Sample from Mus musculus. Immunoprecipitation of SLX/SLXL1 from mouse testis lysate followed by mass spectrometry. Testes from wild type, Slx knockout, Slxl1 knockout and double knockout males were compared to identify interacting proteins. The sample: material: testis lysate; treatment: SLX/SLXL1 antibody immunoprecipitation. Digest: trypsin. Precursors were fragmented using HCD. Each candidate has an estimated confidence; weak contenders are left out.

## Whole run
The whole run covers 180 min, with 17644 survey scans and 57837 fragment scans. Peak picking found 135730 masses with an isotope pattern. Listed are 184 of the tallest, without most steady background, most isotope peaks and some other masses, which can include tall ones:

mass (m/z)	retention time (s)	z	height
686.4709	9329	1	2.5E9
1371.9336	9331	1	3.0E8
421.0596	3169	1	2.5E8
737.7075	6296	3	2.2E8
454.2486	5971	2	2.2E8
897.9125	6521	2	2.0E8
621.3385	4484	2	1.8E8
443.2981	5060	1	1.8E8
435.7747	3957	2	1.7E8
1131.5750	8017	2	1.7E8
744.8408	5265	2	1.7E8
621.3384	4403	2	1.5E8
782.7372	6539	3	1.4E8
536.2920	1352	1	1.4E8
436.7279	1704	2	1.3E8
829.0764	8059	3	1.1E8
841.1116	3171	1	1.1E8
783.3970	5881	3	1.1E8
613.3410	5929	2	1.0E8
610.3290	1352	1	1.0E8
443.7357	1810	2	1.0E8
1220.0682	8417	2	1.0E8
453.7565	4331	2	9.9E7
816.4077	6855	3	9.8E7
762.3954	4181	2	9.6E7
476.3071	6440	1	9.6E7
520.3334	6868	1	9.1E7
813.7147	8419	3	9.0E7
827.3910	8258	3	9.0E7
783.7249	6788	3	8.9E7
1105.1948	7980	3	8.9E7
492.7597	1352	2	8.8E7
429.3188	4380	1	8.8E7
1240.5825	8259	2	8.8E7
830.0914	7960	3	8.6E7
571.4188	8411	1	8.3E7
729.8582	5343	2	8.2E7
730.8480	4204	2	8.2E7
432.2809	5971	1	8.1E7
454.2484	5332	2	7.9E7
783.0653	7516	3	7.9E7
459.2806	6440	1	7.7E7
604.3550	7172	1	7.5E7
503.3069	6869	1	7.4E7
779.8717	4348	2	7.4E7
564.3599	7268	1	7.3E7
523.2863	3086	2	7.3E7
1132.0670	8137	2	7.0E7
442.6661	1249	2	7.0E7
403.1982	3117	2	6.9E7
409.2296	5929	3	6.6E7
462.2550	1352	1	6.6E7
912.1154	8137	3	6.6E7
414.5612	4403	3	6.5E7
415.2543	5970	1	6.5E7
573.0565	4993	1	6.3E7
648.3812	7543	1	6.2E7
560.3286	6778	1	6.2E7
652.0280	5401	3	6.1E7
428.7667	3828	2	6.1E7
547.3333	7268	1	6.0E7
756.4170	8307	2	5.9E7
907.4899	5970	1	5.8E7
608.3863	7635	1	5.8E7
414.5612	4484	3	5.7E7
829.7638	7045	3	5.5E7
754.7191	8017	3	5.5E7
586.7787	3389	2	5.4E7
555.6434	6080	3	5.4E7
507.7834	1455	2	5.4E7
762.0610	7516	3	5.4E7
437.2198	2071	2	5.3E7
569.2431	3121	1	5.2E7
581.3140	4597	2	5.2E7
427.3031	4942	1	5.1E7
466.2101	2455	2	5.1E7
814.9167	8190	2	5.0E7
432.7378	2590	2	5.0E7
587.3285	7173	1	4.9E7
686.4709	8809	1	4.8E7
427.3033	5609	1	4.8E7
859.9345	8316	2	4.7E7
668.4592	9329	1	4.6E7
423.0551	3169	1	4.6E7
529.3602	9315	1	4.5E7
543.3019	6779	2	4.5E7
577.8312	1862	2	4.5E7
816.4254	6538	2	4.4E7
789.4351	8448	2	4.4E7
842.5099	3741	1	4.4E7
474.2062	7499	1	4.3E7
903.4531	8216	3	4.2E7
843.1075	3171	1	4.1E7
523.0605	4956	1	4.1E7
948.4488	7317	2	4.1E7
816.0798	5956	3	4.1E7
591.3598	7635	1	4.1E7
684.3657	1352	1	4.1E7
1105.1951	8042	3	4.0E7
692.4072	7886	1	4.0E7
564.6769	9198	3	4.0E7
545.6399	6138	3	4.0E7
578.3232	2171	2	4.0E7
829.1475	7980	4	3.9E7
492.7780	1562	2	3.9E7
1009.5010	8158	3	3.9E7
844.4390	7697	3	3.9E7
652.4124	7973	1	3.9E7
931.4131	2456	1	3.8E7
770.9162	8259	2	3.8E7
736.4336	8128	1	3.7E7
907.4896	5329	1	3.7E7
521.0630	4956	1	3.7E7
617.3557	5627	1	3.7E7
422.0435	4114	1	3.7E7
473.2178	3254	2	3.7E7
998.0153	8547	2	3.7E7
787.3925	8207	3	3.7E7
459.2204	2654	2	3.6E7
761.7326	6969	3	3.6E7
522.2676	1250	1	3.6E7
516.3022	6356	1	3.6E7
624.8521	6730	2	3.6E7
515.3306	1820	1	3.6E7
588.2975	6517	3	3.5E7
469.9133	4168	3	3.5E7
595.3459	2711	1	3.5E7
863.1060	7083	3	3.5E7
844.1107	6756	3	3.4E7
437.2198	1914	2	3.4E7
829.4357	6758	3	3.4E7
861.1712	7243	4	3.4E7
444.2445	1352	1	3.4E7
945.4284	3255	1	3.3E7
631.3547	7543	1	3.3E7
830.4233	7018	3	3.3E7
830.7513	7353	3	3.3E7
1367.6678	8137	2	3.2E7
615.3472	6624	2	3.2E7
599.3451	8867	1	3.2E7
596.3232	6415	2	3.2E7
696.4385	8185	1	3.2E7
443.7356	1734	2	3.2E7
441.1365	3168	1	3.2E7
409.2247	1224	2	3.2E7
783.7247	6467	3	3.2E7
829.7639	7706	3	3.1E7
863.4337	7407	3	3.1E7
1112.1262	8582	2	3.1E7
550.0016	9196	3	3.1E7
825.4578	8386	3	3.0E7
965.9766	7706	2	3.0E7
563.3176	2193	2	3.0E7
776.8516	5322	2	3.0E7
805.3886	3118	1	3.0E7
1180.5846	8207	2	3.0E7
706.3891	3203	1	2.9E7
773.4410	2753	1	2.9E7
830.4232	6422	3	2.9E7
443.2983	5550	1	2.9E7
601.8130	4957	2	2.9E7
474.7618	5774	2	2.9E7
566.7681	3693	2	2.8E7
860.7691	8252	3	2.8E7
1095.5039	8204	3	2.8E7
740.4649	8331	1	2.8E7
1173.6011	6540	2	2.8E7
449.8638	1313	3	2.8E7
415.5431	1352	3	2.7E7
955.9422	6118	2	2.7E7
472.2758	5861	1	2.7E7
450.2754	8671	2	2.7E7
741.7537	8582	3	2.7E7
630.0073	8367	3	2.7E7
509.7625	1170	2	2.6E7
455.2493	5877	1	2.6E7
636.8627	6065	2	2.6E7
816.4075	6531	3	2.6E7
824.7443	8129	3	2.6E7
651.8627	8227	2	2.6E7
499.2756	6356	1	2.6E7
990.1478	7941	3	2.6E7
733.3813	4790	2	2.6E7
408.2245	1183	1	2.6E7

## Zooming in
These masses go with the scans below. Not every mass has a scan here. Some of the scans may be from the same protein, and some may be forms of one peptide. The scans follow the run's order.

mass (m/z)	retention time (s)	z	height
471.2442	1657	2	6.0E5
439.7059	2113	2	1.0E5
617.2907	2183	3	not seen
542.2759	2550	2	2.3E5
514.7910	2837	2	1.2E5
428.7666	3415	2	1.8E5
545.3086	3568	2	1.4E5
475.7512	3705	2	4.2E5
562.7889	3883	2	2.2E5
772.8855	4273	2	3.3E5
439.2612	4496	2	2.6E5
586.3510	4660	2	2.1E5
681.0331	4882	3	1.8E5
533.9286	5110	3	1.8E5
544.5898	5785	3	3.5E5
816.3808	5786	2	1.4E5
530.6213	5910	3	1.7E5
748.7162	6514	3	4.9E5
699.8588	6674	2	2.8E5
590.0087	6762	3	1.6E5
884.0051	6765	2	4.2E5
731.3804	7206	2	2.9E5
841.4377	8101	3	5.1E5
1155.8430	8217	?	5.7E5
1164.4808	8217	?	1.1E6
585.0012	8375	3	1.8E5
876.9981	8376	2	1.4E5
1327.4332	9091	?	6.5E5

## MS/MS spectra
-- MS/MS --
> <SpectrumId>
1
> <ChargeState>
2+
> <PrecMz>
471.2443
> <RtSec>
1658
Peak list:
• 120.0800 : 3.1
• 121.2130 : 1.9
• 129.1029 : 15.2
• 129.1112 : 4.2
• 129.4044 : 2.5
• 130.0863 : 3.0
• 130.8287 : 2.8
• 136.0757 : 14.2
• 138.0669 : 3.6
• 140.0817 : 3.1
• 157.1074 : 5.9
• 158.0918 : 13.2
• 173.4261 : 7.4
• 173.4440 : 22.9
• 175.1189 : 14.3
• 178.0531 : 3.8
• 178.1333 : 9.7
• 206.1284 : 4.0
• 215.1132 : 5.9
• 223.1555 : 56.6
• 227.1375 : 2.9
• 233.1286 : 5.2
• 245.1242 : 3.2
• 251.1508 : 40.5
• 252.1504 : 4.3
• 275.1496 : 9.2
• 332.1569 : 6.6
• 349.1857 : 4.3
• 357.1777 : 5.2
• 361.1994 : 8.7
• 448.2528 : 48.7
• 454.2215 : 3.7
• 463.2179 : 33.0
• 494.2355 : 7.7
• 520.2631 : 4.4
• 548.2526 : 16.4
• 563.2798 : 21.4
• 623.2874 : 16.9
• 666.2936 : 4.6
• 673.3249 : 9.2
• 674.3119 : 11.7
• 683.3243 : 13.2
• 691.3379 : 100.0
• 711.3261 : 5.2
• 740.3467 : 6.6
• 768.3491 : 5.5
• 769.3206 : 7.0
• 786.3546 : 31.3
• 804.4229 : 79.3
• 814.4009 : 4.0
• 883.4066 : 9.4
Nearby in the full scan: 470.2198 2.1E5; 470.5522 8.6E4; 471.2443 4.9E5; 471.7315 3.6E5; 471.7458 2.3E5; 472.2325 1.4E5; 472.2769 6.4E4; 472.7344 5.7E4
Leading candidate: HLQDVSSR (firm, 99%)
Protein: Pleckstrin homology domain containing, family G (with RhoGef domain) member 4 (Plekhg4, A0A1L1SU27)
Peak labels: 157.1074 = y1-18, 158.0918 = y1-17, 175.1189 = y1, 223.1555 = a2, 245.1242 = y2-17, 251.1508 = b2, 332.1569 = y3-17, 349.1857 = y3, 357.1777 = internal LQD, 361.1994 = b3-18, 448.2528 = y4, 494.2355 = b4, 563.2798 = y5, 673.3249 = y6-18, 674.3119 = y6-17, 691.3379 = y6, 804.4229 = y7

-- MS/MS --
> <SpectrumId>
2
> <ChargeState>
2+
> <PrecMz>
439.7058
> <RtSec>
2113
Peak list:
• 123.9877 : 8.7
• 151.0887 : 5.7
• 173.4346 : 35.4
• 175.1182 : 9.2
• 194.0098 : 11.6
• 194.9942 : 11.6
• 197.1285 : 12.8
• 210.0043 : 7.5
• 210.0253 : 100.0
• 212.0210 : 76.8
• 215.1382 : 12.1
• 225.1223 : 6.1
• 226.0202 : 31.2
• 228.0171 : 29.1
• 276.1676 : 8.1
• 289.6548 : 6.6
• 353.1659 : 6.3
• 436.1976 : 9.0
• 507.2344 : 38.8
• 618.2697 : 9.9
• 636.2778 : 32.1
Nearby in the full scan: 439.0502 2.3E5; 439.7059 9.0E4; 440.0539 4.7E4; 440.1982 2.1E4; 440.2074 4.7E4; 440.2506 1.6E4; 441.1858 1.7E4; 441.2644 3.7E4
Leading candidate: ELEAC[Carbamidomethyl]TR (firm, 99%)
Protein: Pleckstrin homology domain containing, family G (with RhoGef domain) member 4 (Plekhg4, A0A1L1SU27)
Peak labels: 175.1182 = y1, 215.1382 = a2, 225.1223 = b2-18, 276.1676 = y2, 436.1976 = y3, 507.2344 = y4, 618.2697 = y5-18, 636.2778 = y5

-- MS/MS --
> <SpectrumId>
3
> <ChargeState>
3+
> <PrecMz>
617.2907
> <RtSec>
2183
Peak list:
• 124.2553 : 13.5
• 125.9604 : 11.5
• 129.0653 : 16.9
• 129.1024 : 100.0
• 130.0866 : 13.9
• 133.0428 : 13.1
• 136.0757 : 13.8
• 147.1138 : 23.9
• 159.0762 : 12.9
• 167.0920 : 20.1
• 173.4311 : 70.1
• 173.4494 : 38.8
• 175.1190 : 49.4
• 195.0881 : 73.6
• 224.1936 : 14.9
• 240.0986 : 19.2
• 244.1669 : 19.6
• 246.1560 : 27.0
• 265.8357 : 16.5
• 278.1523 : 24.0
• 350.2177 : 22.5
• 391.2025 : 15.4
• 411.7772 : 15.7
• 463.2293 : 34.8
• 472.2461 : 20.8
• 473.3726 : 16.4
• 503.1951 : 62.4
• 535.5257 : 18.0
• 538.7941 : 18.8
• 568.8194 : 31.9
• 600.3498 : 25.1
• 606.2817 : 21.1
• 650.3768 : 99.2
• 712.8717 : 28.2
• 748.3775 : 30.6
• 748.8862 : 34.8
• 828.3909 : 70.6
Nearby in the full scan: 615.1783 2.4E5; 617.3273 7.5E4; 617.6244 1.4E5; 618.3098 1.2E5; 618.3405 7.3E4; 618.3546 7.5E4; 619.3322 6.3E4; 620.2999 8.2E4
Leading candidate: GHC[Carbamidomethyl]AAIVTDC[Carbamidomethyl]HRPEAR (good, 90%)
Protein: Pleckstrin homology domain containing, family G (with RhoGef domain) member 4 (Plekhg4, A0A1L1SU27)
Peak labels: 133.0428 = Imm-C(cam), 167.0920 = a2, 175.1190 = y1, 195.0881 = b2, 240.0986 = b5-18(2+), 246.1560 = y2, 463.2293 = y7(2+), 472.2461 = y4, 748.3775 = y13(2+), 828.3909 = y14(2+)

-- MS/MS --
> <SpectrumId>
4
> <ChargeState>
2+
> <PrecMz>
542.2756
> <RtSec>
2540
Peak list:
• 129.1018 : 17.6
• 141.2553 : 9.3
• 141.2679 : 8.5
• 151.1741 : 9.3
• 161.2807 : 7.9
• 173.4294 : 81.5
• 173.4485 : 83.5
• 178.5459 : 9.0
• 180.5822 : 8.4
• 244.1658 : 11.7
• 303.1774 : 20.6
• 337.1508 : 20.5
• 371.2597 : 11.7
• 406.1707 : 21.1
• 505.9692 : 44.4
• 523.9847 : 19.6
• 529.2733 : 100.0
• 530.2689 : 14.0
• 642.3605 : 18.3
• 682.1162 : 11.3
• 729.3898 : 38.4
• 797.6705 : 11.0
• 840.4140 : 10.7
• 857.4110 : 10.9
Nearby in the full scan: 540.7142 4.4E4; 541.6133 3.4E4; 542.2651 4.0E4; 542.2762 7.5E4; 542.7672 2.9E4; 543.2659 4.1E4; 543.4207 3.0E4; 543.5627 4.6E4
Leading candidate: EPQSLPEQR (firm, 99%)
Protein: Pleckstrin homology domain containing, family G (with RhoGef domain) member 4 (Plekhg4, A0A1L1SU27)
Peak labels: 303.1774 = y2, 337.1508 = b3-18, 529.2733 = y4, 642.3605 = y5, 729.3898 = y6, 840.4140 = y7-17

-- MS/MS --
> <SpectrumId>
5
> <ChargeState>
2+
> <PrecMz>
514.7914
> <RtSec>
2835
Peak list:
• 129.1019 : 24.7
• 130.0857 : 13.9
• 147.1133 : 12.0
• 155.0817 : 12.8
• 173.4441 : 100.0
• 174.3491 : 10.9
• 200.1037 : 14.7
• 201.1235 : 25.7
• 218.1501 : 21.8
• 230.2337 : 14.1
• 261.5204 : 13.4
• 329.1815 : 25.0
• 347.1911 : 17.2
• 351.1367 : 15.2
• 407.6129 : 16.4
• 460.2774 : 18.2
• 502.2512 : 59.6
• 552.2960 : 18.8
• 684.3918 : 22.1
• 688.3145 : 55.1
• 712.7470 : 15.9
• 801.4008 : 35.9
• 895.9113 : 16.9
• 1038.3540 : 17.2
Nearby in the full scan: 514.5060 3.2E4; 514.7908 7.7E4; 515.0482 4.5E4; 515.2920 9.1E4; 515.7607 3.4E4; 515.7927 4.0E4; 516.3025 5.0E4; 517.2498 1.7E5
Leading candidate: QAQQLIEAK (firm, 99%)
Protein: Coiled-coil domain-containing protein 183 (Ccdc183, A2AJB1)
Peak labels: 129.1019 = y1-18, 130.0857 = y1-17, 147.1133 = y1, 200.1037 = b2, 201.1235 = y2-17, 218.1501 = y2, 329.1815 = y3-18, 347.1911 = y3, 460.2774 = y4, 684.3918 = y6-17

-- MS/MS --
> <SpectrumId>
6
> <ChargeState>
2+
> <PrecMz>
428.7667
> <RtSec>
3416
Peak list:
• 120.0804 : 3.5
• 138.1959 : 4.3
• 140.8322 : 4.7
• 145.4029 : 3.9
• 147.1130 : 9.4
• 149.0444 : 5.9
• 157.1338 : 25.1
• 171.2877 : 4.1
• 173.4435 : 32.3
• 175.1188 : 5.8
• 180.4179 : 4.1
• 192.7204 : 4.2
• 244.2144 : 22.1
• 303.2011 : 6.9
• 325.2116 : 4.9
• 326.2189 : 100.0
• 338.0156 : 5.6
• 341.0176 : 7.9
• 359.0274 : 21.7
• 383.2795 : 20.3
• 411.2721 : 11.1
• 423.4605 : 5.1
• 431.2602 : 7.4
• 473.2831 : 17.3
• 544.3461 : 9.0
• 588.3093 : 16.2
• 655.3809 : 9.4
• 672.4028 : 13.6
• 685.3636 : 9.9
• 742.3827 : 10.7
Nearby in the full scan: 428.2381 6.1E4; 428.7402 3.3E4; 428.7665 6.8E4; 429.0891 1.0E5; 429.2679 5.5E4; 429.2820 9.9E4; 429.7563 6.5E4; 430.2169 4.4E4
Leading candidate: ALQIQGVK (firm, 99%)
Protein: Coiled-coil domain-containing protein 183 (Ccdc183, A2AJB1)
Peak labels: 147.1130 = y1, 157.1338 = a2, 303.2011 = y3, 431.2602 = y4, 544.3461 = y5, 655.3809 = y6-17, 672.4028 = y6
Probably co-isolated: LGPDNLAR, 2+, precursor 428.24. Ions: 175.1188 = y1, 473.2831 = y4, 588.3093 = y5, 685.3636 = y6, 742.3827 = y7

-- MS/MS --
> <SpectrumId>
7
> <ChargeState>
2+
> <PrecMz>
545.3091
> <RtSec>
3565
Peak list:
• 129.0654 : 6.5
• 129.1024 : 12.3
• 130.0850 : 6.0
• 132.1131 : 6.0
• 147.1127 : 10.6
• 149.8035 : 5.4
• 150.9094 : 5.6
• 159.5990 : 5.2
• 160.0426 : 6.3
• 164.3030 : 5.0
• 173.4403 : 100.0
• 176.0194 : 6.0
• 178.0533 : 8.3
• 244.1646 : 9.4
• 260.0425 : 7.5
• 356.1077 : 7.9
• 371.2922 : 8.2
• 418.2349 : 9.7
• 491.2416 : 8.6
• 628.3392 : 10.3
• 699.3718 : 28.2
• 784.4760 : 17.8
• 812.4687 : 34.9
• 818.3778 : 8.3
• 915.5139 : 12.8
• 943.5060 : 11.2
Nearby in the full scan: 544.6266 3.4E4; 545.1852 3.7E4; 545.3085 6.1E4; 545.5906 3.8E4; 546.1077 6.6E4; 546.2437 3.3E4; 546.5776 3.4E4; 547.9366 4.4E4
Leading candidate: RTQLEALMK (good, 85%)
Protein: Coiled-coil domain-containing protein 183 (Ccdc183, A2AJB1)
Peak labels: 129.1024 = y1-18, 130.0850 = y1-17, 147.1127 = y1, 628.3392 = b5, 699.3718 = b6, 812.4687 = b7, 915.5139 = y8-18, 943.5060 = b8

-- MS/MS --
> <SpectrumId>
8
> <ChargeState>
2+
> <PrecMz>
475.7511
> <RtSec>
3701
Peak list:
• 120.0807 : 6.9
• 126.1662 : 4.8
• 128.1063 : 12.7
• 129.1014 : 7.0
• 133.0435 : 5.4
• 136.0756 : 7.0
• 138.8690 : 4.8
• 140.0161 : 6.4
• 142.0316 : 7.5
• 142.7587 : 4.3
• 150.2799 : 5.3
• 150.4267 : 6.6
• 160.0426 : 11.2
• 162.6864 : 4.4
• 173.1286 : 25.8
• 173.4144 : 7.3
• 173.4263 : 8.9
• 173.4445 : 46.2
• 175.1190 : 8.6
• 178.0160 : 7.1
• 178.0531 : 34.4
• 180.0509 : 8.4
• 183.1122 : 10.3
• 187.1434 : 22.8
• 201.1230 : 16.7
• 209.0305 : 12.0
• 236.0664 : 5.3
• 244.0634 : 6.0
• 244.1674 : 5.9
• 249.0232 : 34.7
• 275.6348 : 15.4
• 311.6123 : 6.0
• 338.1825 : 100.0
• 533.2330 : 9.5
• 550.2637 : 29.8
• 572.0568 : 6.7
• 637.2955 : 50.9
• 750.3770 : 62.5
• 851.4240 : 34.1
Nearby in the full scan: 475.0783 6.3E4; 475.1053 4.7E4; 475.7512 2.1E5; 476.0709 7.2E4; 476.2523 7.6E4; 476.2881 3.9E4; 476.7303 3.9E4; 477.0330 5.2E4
Leading candidate: VTLSPDYR (firm, 99%)
Protein: Pleckstrin homology domain containing, family G (with RhoGef domain) member 4 (Plekhg4, A0A1L1SU27)
Peak labels: 136.0756 = Imm-Y, 173.1286 = a2, 175.1190 = y1, 183.1122 = b2-18, 201.1230 = b2, 275.6348 = y4(2+), 338.1825 = y2, 533.2330 = y4-17, 550.2637 = y4, 637.2955 = y5, 750.3770 = y6, 851.4240 = y7

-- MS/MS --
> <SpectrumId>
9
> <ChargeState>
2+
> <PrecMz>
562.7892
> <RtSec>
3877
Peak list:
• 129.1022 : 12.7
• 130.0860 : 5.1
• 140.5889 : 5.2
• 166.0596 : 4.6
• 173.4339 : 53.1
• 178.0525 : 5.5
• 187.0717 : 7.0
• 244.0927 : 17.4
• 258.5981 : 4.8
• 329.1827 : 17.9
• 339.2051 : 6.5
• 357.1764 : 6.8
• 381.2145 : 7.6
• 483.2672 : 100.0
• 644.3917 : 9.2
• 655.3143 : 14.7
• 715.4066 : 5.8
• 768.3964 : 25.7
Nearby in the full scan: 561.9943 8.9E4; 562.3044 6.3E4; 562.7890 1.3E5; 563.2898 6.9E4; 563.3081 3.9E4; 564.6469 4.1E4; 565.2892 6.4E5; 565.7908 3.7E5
Leading candidate: GEGLIGDPGPGR (good, 90%)
Protein: Pleckstrin homology domain containing, family G (with RhoGef domain) member 4 (Plekhg4, A0A1L1SU27)
Peak labels: 187.0717 = b2, 244.0927 = b3, 329.1827 = a4, 357.1764 = b4, 483.2672 = y5, 655.3143 = y7, 768.3964 = y8

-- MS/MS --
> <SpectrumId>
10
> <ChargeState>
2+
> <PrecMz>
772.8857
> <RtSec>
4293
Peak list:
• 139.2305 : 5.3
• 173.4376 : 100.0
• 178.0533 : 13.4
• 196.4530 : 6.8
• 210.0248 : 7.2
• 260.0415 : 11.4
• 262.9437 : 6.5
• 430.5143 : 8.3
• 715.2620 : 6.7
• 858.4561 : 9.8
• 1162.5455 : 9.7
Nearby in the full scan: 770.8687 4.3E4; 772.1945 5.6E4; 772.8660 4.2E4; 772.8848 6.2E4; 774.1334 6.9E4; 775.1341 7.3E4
Leading candidate: TLPAGC[Carbamidomethyl]SPLSETSPK (tentative, 60%)
Protein: Pleckstrin homology domain containing, family G (with RhoGef domain) member 4 (Plekhg4, A0A1L1SU27), if the peptide is right
Peak labels: 858.4561 = y8, 1162.5455 = y11

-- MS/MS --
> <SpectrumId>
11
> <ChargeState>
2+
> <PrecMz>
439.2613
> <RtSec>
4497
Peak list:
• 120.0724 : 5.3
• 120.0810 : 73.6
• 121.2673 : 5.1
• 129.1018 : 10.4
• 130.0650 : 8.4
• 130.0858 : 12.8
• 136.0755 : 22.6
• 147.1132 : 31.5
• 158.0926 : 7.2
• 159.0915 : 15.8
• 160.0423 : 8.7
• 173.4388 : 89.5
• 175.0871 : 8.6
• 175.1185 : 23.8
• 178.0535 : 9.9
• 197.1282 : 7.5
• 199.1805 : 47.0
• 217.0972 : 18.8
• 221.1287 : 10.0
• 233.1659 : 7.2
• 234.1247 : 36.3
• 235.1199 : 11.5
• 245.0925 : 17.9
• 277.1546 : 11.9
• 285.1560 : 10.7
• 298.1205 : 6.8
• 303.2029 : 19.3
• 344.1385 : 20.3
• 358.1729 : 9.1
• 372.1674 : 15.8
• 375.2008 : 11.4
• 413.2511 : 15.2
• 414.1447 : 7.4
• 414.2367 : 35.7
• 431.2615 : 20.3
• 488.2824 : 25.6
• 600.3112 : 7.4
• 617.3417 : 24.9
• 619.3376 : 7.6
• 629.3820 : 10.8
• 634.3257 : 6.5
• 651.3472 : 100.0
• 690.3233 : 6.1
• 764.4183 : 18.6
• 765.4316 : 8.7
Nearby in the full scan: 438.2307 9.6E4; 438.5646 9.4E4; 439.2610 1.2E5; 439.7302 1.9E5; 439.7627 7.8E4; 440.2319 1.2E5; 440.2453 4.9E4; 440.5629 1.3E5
Leading candidate: LIYLAER (firm, 98%)
Protein: Coiled-coil domain-containing protein 183 (Ccdc183, A2AJB1)
Peak labels: 136.0755 = Imm-Y, 158.0926 = y1-17, 175.1185 = y1, 199.1805 = a2, 358.1729 = y3-17, 375.2008 = y3, 488.2824 = y4, 634.3257 = y5-17, 651.3472 = y5, 764.4183 = y6

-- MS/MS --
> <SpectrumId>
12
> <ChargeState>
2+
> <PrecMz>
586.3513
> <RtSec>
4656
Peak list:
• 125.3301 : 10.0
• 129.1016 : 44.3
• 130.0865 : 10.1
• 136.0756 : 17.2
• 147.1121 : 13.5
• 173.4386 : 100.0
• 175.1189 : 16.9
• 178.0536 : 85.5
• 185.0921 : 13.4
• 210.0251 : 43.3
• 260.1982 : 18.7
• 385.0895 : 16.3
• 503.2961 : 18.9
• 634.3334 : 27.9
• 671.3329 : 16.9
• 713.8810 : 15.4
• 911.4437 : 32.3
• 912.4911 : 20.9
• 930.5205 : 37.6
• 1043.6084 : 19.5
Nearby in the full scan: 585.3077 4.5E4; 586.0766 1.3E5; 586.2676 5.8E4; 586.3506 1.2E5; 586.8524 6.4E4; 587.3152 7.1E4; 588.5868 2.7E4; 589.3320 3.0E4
Leading candidate: KLELEEAVLK (good, 90%)
Protein: Coiled-coil domain-containing protein 183 (Ccdc183, A2AJB1)
Peak labels: 129.1016 = y1-18, 130.0865 = y1-17, 147.1121 = y1, 260.1982 = y2, 912.4911 = b8, 930.5205 = y8, 1043.6084 = y9

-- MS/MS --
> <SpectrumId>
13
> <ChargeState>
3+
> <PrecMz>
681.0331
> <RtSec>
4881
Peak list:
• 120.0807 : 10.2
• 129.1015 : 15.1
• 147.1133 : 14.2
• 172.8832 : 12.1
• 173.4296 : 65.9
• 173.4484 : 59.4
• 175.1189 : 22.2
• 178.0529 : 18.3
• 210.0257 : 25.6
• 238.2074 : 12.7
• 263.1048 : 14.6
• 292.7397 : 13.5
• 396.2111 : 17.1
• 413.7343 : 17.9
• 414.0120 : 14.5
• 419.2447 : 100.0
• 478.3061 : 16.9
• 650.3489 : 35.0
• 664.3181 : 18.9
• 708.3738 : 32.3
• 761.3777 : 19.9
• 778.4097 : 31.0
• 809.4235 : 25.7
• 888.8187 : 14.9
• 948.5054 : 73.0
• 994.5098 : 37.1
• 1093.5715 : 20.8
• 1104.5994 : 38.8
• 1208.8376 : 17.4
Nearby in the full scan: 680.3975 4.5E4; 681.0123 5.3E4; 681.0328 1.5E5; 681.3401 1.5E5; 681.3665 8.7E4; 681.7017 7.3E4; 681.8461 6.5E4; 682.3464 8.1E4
Leading candidate: PSRPAAGATQGVGLQGDFLAK (good, 90%)
Protein: Pleckstrin homology domain containing, family G (with RhoGef domain) member 4 (Plekhg4, A0A1L1SU27)
Peak labels: 120.0807 = Imm-F, 129.1015 = y1-18, 147.1133 = y1, 396.2111 = b9-18(2+), 478.3061 = y4, 650.3489 = y6, 708.3738 = b8, 761.3777 = y7-17, 778.4097 = y7, 809.4235 = b9, 948.5054 = y9, 994.5098 = b11, 1093.5715 = b12, 1104.5994 = y11

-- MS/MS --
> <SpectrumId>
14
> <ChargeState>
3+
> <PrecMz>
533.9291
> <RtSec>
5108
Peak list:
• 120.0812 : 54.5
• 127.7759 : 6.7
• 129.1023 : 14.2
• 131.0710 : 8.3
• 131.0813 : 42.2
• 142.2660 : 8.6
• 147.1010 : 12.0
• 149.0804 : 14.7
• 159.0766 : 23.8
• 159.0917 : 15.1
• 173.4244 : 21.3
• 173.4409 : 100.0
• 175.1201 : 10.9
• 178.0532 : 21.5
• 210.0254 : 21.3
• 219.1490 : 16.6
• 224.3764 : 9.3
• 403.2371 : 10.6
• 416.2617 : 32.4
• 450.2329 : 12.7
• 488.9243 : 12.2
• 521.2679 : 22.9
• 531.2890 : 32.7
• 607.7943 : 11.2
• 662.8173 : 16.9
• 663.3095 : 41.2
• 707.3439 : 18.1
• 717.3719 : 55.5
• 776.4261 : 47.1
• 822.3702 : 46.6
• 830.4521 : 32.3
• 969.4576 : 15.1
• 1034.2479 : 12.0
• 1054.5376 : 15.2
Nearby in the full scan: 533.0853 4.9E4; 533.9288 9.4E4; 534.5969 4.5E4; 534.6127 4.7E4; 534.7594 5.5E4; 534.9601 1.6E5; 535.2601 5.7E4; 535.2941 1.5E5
Leading candidate: SAVQC[Carbamidomethyl]SHLWDIAGR (firm, 99%)
Protein: Coiled-coil domain-containing protein 183 (Ccdc183, A2AJB1)
Peak labels: 131.0813 = a2, 159.0766 = b2, 159.0917 = Imm-W, 175.1201 = y1, 416.2617 = y4, 531.2890 = y5, 607.7943 = y10(2+), 662.8173 = y11-18(2+), 663.3095 = y11-17(2+), 717.3719 = y6, 830.4521 = y7, 1054.5376 = y9

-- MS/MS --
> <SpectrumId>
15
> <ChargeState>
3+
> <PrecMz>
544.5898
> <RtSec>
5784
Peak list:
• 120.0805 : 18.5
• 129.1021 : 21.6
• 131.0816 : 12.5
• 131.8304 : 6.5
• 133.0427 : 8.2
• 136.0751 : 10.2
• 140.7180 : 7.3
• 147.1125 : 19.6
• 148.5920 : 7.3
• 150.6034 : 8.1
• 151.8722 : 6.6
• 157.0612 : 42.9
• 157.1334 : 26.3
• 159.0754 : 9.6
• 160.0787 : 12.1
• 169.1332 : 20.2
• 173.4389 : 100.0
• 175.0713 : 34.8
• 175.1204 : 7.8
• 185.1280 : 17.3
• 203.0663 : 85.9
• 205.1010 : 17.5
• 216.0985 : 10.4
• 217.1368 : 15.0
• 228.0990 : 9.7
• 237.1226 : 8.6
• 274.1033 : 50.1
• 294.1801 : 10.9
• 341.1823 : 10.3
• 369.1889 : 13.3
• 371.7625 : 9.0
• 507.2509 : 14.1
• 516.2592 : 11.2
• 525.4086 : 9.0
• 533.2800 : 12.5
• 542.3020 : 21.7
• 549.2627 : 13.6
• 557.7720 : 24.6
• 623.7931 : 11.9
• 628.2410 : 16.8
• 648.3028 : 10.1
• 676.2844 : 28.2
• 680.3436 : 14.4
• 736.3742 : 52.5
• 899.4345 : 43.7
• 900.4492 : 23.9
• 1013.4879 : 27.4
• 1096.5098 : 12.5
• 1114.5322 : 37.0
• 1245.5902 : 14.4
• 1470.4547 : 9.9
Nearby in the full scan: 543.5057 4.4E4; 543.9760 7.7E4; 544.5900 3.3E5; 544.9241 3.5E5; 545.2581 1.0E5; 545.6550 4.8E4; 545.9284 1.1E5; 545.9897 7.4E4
Leading candidate: SDALMTNYGHTFFK (firm, 99%)
Protein: Pleckstrin homology domain containing, family G (with RhoGef domain) member 4 (Plekhg4, A0A1L1SU27)
Peak labels: 120.0805 = Imm-F, 129.1021 = y1-18, 136.0751 = Imm-Y, 147.1125 = y1, 157.1334 = internal AL-28, 175.0713 = a2, 185.1280 = internal AL, 203.0663 = b2, 216.0985 = internal TN, 274.1033 = b3, 294.1801 = y2, 507.2509 = y8(2+), 542.3020 = y4, 549.2627 = y9-17(2+), 557.7720 = y9(2+), 736.3742 = y6, 899.4345 = y7, 1013.4879 = y8, 1096.5098 = y9-18, 1114.5322 = y9, 1245.5902 = y10

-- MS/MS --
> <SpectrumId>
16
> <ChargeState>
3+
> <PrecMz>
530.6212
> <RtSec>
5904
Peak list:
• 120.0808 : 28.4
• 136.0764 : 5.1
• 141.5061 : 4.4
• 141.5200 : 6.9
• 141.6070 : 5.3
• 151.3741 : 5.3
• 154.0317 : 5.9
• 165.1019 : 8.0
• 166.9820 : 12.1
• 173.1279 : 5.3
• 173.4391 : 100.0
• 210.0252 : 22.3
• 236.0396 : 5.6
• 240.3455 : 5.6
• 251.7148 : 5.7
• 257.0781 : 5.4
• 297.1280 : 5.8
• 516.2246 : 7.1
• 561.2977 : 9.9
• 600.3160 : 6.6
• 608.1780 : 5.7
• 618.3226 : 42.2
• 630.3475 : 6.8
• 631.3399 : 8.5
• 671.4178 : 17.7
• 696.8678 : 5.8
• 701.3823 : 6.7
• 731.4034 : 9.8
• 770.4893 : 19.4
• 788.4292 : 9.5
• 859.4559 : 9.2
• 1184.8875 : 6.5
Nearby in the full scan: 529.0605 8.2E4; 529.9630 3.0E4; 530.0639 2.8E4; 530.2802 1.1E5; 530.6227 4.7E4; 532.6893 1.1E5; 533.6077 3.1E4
Leading candidate: KMWALATGLGSEGIR (good, 90%)
Protein: Pleckstrin homology domain containing, family G (with RhoGef domain) member 4 (Plekhg4, A0A1L1SU27)
Peak labels: 561.2977 = y5, 600.3160 = y6-18, 618.3226 = y6, 630.3475 = b5, 701.3823 = b6, 731.4034 = y7, 788.4292 = y8, 859.4559 = b8

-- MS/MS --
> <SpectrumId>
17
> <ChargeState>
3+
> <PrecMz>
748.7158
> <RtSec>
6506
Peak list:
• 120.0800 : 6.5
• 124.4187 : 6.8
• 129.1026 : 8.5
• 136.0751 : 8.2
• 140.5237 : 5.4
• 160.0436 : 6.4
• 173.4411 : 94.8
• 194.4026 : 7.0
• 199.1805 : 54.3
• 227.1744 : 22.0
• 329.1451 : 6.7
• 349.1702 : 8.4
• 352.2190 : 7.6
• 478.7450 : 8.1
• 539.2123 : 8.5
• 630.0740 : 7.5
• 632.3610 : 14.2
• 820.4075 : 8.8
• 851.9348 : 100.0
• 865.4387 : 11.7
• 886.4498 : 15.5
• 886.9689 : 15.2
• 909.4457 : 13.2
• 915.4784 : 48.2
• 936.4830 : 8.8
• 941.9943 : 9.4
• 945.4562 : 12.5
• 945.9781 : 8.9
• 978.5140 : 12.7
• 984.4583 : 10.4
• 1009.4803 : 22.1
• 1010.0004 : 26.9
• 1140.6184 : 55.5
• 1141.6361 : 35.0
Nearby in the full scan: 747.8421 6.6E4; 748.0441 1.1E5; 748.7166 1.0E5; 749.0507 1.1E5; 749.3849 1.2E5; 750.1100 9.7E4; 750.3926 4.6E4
Leading candidate: LLEADPSGSSFPKPADC[Carbamidomethyl]LLAR (good, 90%)
Protein: Pleckstrin homology domain containing, family G (with RhoGef domain) member 4 (Plekhg4, A0A1L1SU27)
Peak labels: 120.0800 = Imm-F, 199.1805 = a2, 227.1744 = b2, 329.1451 = internal PSGS, 632.3610 = y5, 851.9348 = y16(2+), 909.4457 = y17(2+), 915.4784 = y8, 1009.4803 = y19(2+), 1140.6184 = y10

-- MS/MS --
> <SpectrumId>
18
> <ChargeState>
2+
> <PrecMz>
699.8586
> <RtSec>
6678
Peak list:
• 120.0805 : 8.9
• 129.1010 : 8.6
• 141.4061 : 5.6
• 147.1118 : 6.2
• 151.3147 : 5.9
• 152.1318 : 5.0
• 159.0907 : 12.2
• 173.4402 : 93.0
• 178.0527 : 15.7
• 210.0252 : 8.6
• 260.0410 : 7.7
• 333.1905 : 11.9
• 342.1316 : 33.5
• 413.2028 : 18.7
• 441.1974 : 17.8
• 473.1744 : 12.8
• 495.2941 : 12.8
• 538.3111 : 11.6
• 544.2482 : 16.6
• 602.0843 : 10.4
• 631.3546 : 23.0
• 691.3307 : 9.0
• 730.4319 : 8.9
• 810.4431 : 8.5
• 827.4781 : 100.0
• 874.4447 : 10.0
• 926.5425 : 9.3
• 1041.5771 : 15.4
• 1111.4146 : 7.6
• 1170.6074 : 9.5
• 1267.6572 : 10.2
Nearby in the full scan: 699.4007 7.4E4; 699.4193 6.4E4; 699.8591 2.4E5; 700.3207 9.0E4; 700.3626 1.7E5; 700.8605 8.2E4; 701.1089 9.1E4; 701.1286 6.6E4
Leading candidate: MPEDVPVGLQWK (firm, 99%)
Protein: Pleckstrin homology domain containing, family G (with RhoGef domain) member 4 (Plekhg4, A0A1L1SU27)
Peak labels: 129.1010 = y1-18, 147.1118 = y1, 159.0907 = Imm-W, 333.1905 = y2, 441.1974 = internal PEDV, 473.1744 = b4, 495.2941 = internal PVGLQ, 631.3546 = y5, 730.4319 = y6, 810.4431 = y7-17, 827.4781 = y7, 926.5425 = y8, 1041.5771 = y9, 1170.6074 = y10, 1267.6572 = y11

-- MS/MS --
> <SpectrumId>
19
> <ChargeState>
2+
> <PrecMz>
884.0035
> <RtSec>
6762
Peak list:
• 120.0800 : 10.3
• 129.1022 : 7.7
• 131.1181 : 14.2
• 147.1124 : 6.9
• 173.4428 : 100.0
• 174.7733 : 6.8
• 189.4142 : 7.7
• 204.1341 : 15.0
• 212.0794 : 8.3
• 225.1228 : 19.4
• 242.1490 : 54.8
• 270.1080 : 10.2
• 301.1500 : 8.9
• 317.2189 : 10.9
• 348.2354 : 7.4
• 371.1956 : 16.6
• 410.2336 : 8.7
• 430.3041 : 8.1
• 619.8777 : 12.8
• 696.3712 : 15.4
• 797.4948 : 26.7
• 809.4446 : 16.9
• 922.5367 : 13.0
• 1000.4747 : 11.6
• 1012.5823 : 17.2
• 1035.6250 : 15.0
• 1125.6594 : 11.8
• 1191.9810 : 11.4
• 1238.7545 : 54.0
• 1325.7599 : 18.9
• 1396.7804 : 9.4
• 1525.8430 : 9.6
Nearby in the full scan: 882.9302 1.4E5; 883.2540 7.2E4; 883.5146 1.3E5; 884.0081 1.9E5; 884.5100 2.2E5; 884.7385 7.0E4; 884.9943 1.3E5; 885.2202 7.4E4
Leading candidate: LQEASPGSVQQVLLIGK (firm, 99%)
Protein: Pleckstrin homology domain containing, family G (with RhoGef domain) member 4 (Plekhg4, A0A1L1SU27)
Peak labels: 129.1022 = y1-18, 147.1124 = y1, 204.1341 = y2, 225.1228 = b2-17, 242.1490 = b2, 317.2189 = y3, 371.1956 = b3, 430.3041 = y4, 619.8777 = y12(2+), 1238.7545 = y12, 1325.7599 = y13, 1525.8430 = y15

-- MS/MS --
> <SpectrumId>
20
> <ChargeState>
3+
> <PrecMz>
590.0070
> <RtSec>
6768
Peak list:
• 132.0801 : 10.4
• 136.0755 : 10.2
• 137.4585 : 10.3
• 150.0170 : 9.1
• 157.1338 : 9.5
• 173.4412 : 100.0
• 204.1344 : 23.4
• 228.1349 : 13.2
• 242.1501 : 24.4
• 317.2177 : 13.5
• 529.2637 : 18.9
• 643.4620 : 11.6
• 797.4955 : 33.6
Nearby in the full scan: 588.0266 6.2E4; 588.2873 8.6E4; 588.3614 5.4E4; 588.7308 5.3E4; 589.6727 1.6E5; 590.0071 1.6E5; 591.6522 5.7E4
Leading candidate: LQEASPGSVQQVLLIGK selected as M+1 (good, 90%)
Protein: Pleckstrin homology domain containing, family G (with RhoGef domain) member 4 (Plekhg4, A0A1L1SU27)
Peak labels: 204.1344 = y2, 242.1501 = b2, 317.2177 = y3, 529.2637 = b5

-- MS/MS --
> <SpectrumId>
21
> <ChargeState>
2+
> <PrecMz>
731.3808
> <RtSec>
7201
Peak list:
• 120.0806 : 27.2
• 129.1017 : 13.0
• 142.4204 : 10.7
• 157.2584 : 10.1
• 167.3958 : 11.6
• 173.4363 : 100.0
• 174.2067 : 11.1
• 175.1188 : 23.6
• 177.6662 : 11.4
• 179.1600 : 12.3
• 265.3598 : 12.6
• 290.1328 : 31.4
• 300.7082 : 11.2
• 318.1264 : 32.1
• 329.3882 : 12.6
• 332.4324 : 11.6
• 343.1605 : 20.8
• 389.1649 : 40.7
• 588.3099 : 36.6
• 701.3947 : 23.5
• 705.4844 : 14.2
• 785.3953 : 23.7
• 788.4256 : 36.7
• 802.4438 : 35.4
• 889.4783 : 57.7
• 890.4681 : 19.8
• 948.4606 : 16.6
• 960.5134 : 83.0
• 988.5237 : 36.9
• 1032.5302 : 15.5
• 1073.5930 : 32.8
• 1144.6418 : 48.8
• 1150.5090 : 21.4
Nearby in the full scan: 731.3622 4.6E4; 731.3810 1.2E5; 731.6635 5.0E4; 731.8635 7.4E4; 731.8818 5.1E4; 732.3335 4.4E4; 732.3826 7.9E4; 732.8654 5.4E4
Leading candidate: MWALATGLGSEGIR (good, 90%)
Protein: Pleckstrin homology domain containing, family G (with RhoGef domain) member 4 (Plekhg4, A0A1L1SU27)
Peak labels: 175.1188 = y1, 290.1328 = a2, 318.1264 = b2, 389.1649 = b3, 788.4256 = y8, 889.4783 = y9, 960.5134 = y10, 1073.5930 = y11, 1144.6418 = y12
Probably co-isolated: LNDMWTIGLQDR, 2+, precursor 731.36. Ions: 343.1605 = b3, 588.3099 = y5, 701.3947 = y6, 802.4438 = y7, 988.5237 = y8

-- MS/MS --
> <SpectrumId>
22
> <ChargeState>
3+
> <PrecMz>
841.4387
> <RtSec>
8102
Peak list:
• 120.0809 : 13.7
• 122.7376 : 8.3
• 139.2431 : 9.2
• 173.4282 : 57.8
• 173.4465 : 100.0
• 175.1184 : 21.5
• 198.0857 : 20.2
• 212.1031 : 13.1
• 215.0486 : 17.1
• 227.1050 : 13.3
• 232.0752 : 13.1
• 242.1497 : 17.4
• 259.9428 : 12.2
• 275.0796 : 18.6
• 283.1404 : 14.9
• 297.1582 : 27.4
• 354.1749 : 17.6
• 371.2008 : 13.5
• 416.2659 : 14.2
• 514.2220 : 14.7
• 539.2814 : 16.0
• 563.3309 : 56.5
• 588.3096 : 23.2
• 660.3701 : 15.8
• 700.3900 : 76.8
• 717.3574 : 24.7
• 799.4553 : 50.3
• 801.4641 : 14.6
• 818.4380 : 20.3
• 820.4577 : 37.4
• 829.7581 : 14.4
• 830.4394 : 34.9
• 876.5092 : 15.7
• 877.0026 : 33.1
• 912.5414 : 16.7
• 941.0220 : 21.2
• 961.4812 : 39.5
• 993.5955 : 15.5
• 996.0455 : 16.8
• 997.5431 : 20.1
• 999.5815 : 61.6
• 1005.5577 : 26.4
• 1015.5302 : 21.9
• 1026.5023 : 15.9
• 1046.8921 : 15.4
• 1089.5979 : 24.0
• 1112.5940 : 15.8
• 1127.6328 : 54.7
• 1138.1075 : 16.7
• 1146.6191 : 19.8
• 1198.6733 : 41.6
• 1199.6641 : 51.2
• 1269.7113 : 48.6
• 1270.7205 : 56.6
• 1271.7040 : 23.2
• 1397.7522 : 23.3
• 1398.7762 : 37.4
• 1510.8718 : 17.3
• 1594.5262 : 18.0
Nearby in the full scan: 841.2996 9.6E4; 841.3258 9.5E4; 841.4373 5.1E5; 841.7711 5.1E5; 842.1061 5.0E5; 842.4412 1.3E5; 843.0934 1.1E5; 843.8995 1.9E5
Leading candidate: AC[Carbamidomethyl]GGPAQELGALQAAQSLVHFQLR (firm, 99%)
Protein: Pleckstrin homology domain containing, family G (with RhoGef domain) member 4 (Plekhg4, A0A1L1SU27)
Peak labels: 120.0809 = Imm-F, 175.1184 = y1, 212.1031 = internal GGP, 232.0752 = b2, 242.1497 = internal LGA, 275.0796 = internal C[Carbamidomethyl]GG, 283.1404 = internal GGPA, 297.1582 = internal PAQ, 354.1749 = internal GPAQ, 416.2659 = y3, 539.2814 = internal PAQEL, 563.3309 = y4, 700.3900 = y5, 799.4553 = y6, 876.5092 = y16(2+), 912.5414 = y7, 941.0220 = y17(2+), 996.0455 = y18-18(2+), 999.5815 = y8, 1127.6328 = y9, 1198.6733 = y10, 1269.7113 = y11, 1270.7205 = y11 iso1, 1397.7522 = y12, 1510.8718 = y13

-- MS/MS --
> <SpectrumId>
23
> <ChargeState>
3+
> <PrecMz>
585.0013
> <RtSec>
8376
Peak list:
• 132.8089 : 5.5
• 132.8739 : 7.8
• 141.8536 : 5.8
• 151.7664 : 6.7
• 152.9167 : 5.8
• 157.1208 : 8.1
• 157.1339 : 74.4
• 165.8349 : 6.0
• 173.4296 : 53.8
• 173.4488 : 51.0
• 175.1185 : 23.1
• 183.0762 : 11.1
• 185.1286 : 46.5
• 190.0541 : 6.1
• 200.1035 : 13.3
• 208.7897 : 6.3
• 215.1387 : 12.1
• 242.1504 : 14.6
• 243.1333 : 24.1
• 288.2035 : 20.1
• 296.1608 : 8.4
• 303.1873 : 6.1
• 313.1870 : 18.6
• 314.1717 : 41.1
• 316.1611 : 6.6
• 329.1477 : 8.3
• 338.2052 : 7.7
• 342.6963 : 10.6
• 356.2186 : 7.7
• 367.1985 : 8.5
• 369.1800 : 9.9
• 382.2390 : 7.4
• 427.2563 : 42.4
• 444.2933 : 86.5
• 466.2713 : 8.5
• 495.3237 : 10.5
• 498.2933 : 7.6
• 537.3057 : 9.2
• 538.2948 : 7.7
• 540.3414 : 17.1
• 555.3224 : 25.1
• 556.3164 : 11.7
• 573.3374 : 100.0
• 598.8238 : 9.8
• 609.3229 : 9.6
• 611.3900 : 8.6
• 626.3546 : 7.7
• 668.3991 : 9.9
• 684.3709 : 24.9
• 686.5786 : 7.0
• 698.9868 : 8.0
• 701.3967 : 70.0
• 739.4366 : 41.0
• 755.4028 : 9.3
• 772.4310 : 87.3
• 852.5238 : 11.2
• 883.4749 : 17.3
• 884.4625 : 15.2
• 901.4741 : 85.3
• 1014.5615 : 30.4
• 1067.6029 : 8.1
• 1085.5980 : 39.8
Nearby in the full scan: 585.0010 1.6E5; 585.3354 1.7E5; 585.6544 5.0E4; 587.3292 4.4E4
Leading candidate: ALELLQALEAQEGVLR (firm, 99%)
Protein: Pleckstrin homology domain containing, family G (with RhoGef domain) member 4 (Plekhg4, A0A1L1SU27)
Peak labels: 157.1339 = a2, 175.1185 = y1, 185.1286 = b2, 200.1035 = internal QA, 215.1387 = internal LE-28, 242.1504 = internal LQ, 243.1333 = internal LE, 288.2035 = y2, 296.1608 = b3-18, 313.1870 = internal LQA, 314.1717 = b3, 329.1477 = internal EAQ, 338.2052 = internal LEL-18, 356.2186 = internal LEL, 427.2563 = b4, 444.2933 = y4, 540.3414 = b5, 555.3224 = y5-18, 573.3374 = y5, 598.8238 = y11-17(2+), 668.3991 = b6, 684.3709 = y6-17, 701.3967 = y6, 739.4366 = b7, 755.4028 = y7-17, 772.4310 = y7, 852.5238 = b8, 901.4741 = y8, 1014.5615 = y9, 1085.5980 = y10

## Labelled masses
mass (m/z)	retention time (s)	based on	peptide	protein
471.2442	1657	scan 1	HLQDVSSR	Plekhg4
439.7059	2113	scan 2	ELEAC[Carbamidomethyl]TR	Plekhg4
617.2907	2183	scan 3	GHC[Carbamidomethyl]AAIVTDC[Carbamidomethyl]HRPEAR	Plekhg4
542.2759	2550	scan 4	EPQSLPEQR	Plekhg4
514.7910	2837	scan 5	QAQQLIEAK	Ccdc183
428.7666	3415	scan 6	ALQIQGVK	Ccdc183
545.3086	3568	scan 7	RTQLEALMK	Ccdc183
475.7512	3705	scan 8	VTLSPDYR	Plekhg4
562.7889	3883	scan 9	GEGLIGDPGPGR	Plekhg4
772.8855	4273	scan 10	TLPAGC[Carbamidomethyl]SPLSETSPK (uncertain)	Plekhg4, if the peptide is right
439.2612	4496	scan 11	LIYLAER	Ccdc183
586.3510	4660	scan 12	KLELEEAVLK	Ccdc183
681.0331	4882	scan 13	PSRPAAGATQGVGLQGDFLAK	Plekhg4
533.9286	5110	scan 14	SAVQC[Carbamidomethyl]SHLWDIAGR	Ccdc183
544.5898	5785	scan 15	SDALMTNYGHTFFK	Plekhg4
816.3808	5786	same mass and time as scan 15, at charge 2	SDALMTNYGHTFFK	Plekhg4
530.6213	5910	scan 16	KMWALATGLGSEGIR	Plekhg4
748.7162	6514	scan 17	LLEADPSGSSFPKPADC[Carbamidomethyl]LLAR	Plekhg4
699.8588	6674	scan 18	MPEDVPVGLQWK	Plekhg4
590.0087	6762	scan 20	LQEASPGSVQQVLLIGK selected as M+1	Plekhg4
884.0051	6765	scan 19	LQEASPGSVQQVLLIGK	Plekhg4
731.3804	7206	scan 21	MWALATGLGSEGIR	Plekhg4
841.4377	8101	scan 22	AC[Carbamidomethyl]GGPAQELGALQAAQSLVHFQLR	Plekhg4
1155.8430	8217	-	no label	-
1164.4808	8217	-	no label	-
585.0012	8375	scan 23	ALELLQALEAQEGVLR	Plekhg4
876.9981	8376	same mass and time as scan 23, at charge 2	ALELLQALEAQEGVLR	Plekhg4
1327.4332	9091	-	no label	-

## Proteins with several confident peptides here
- Scans 1, 2, 3, 4, 8, 9, 13, 15, 16, 17, 18, 19, 20, 21, 22 and 23: 15 peptides of Pleckstrin homology domain containing, family G (with RhoGef domain) member 4 (Plekhg4, A0A1L1SU27). These scans cover residues 85-114, 164-175, 191-211, 298-326, 439-446, 476-491, 636-650, 714-737, 825-831, 860-873 and 909-932 of its 1217 residues. Scan 10 may belong here too.
- Scans 5, 6, 7, 11, 12 and 14: 6 peptides of Coiled-coil domain-containing protein 183 (Ccdc183, A2AJB1). These scans cover residues 28-35, 308-321, 343-361, 448-454 and 517-525 of its 534 residues.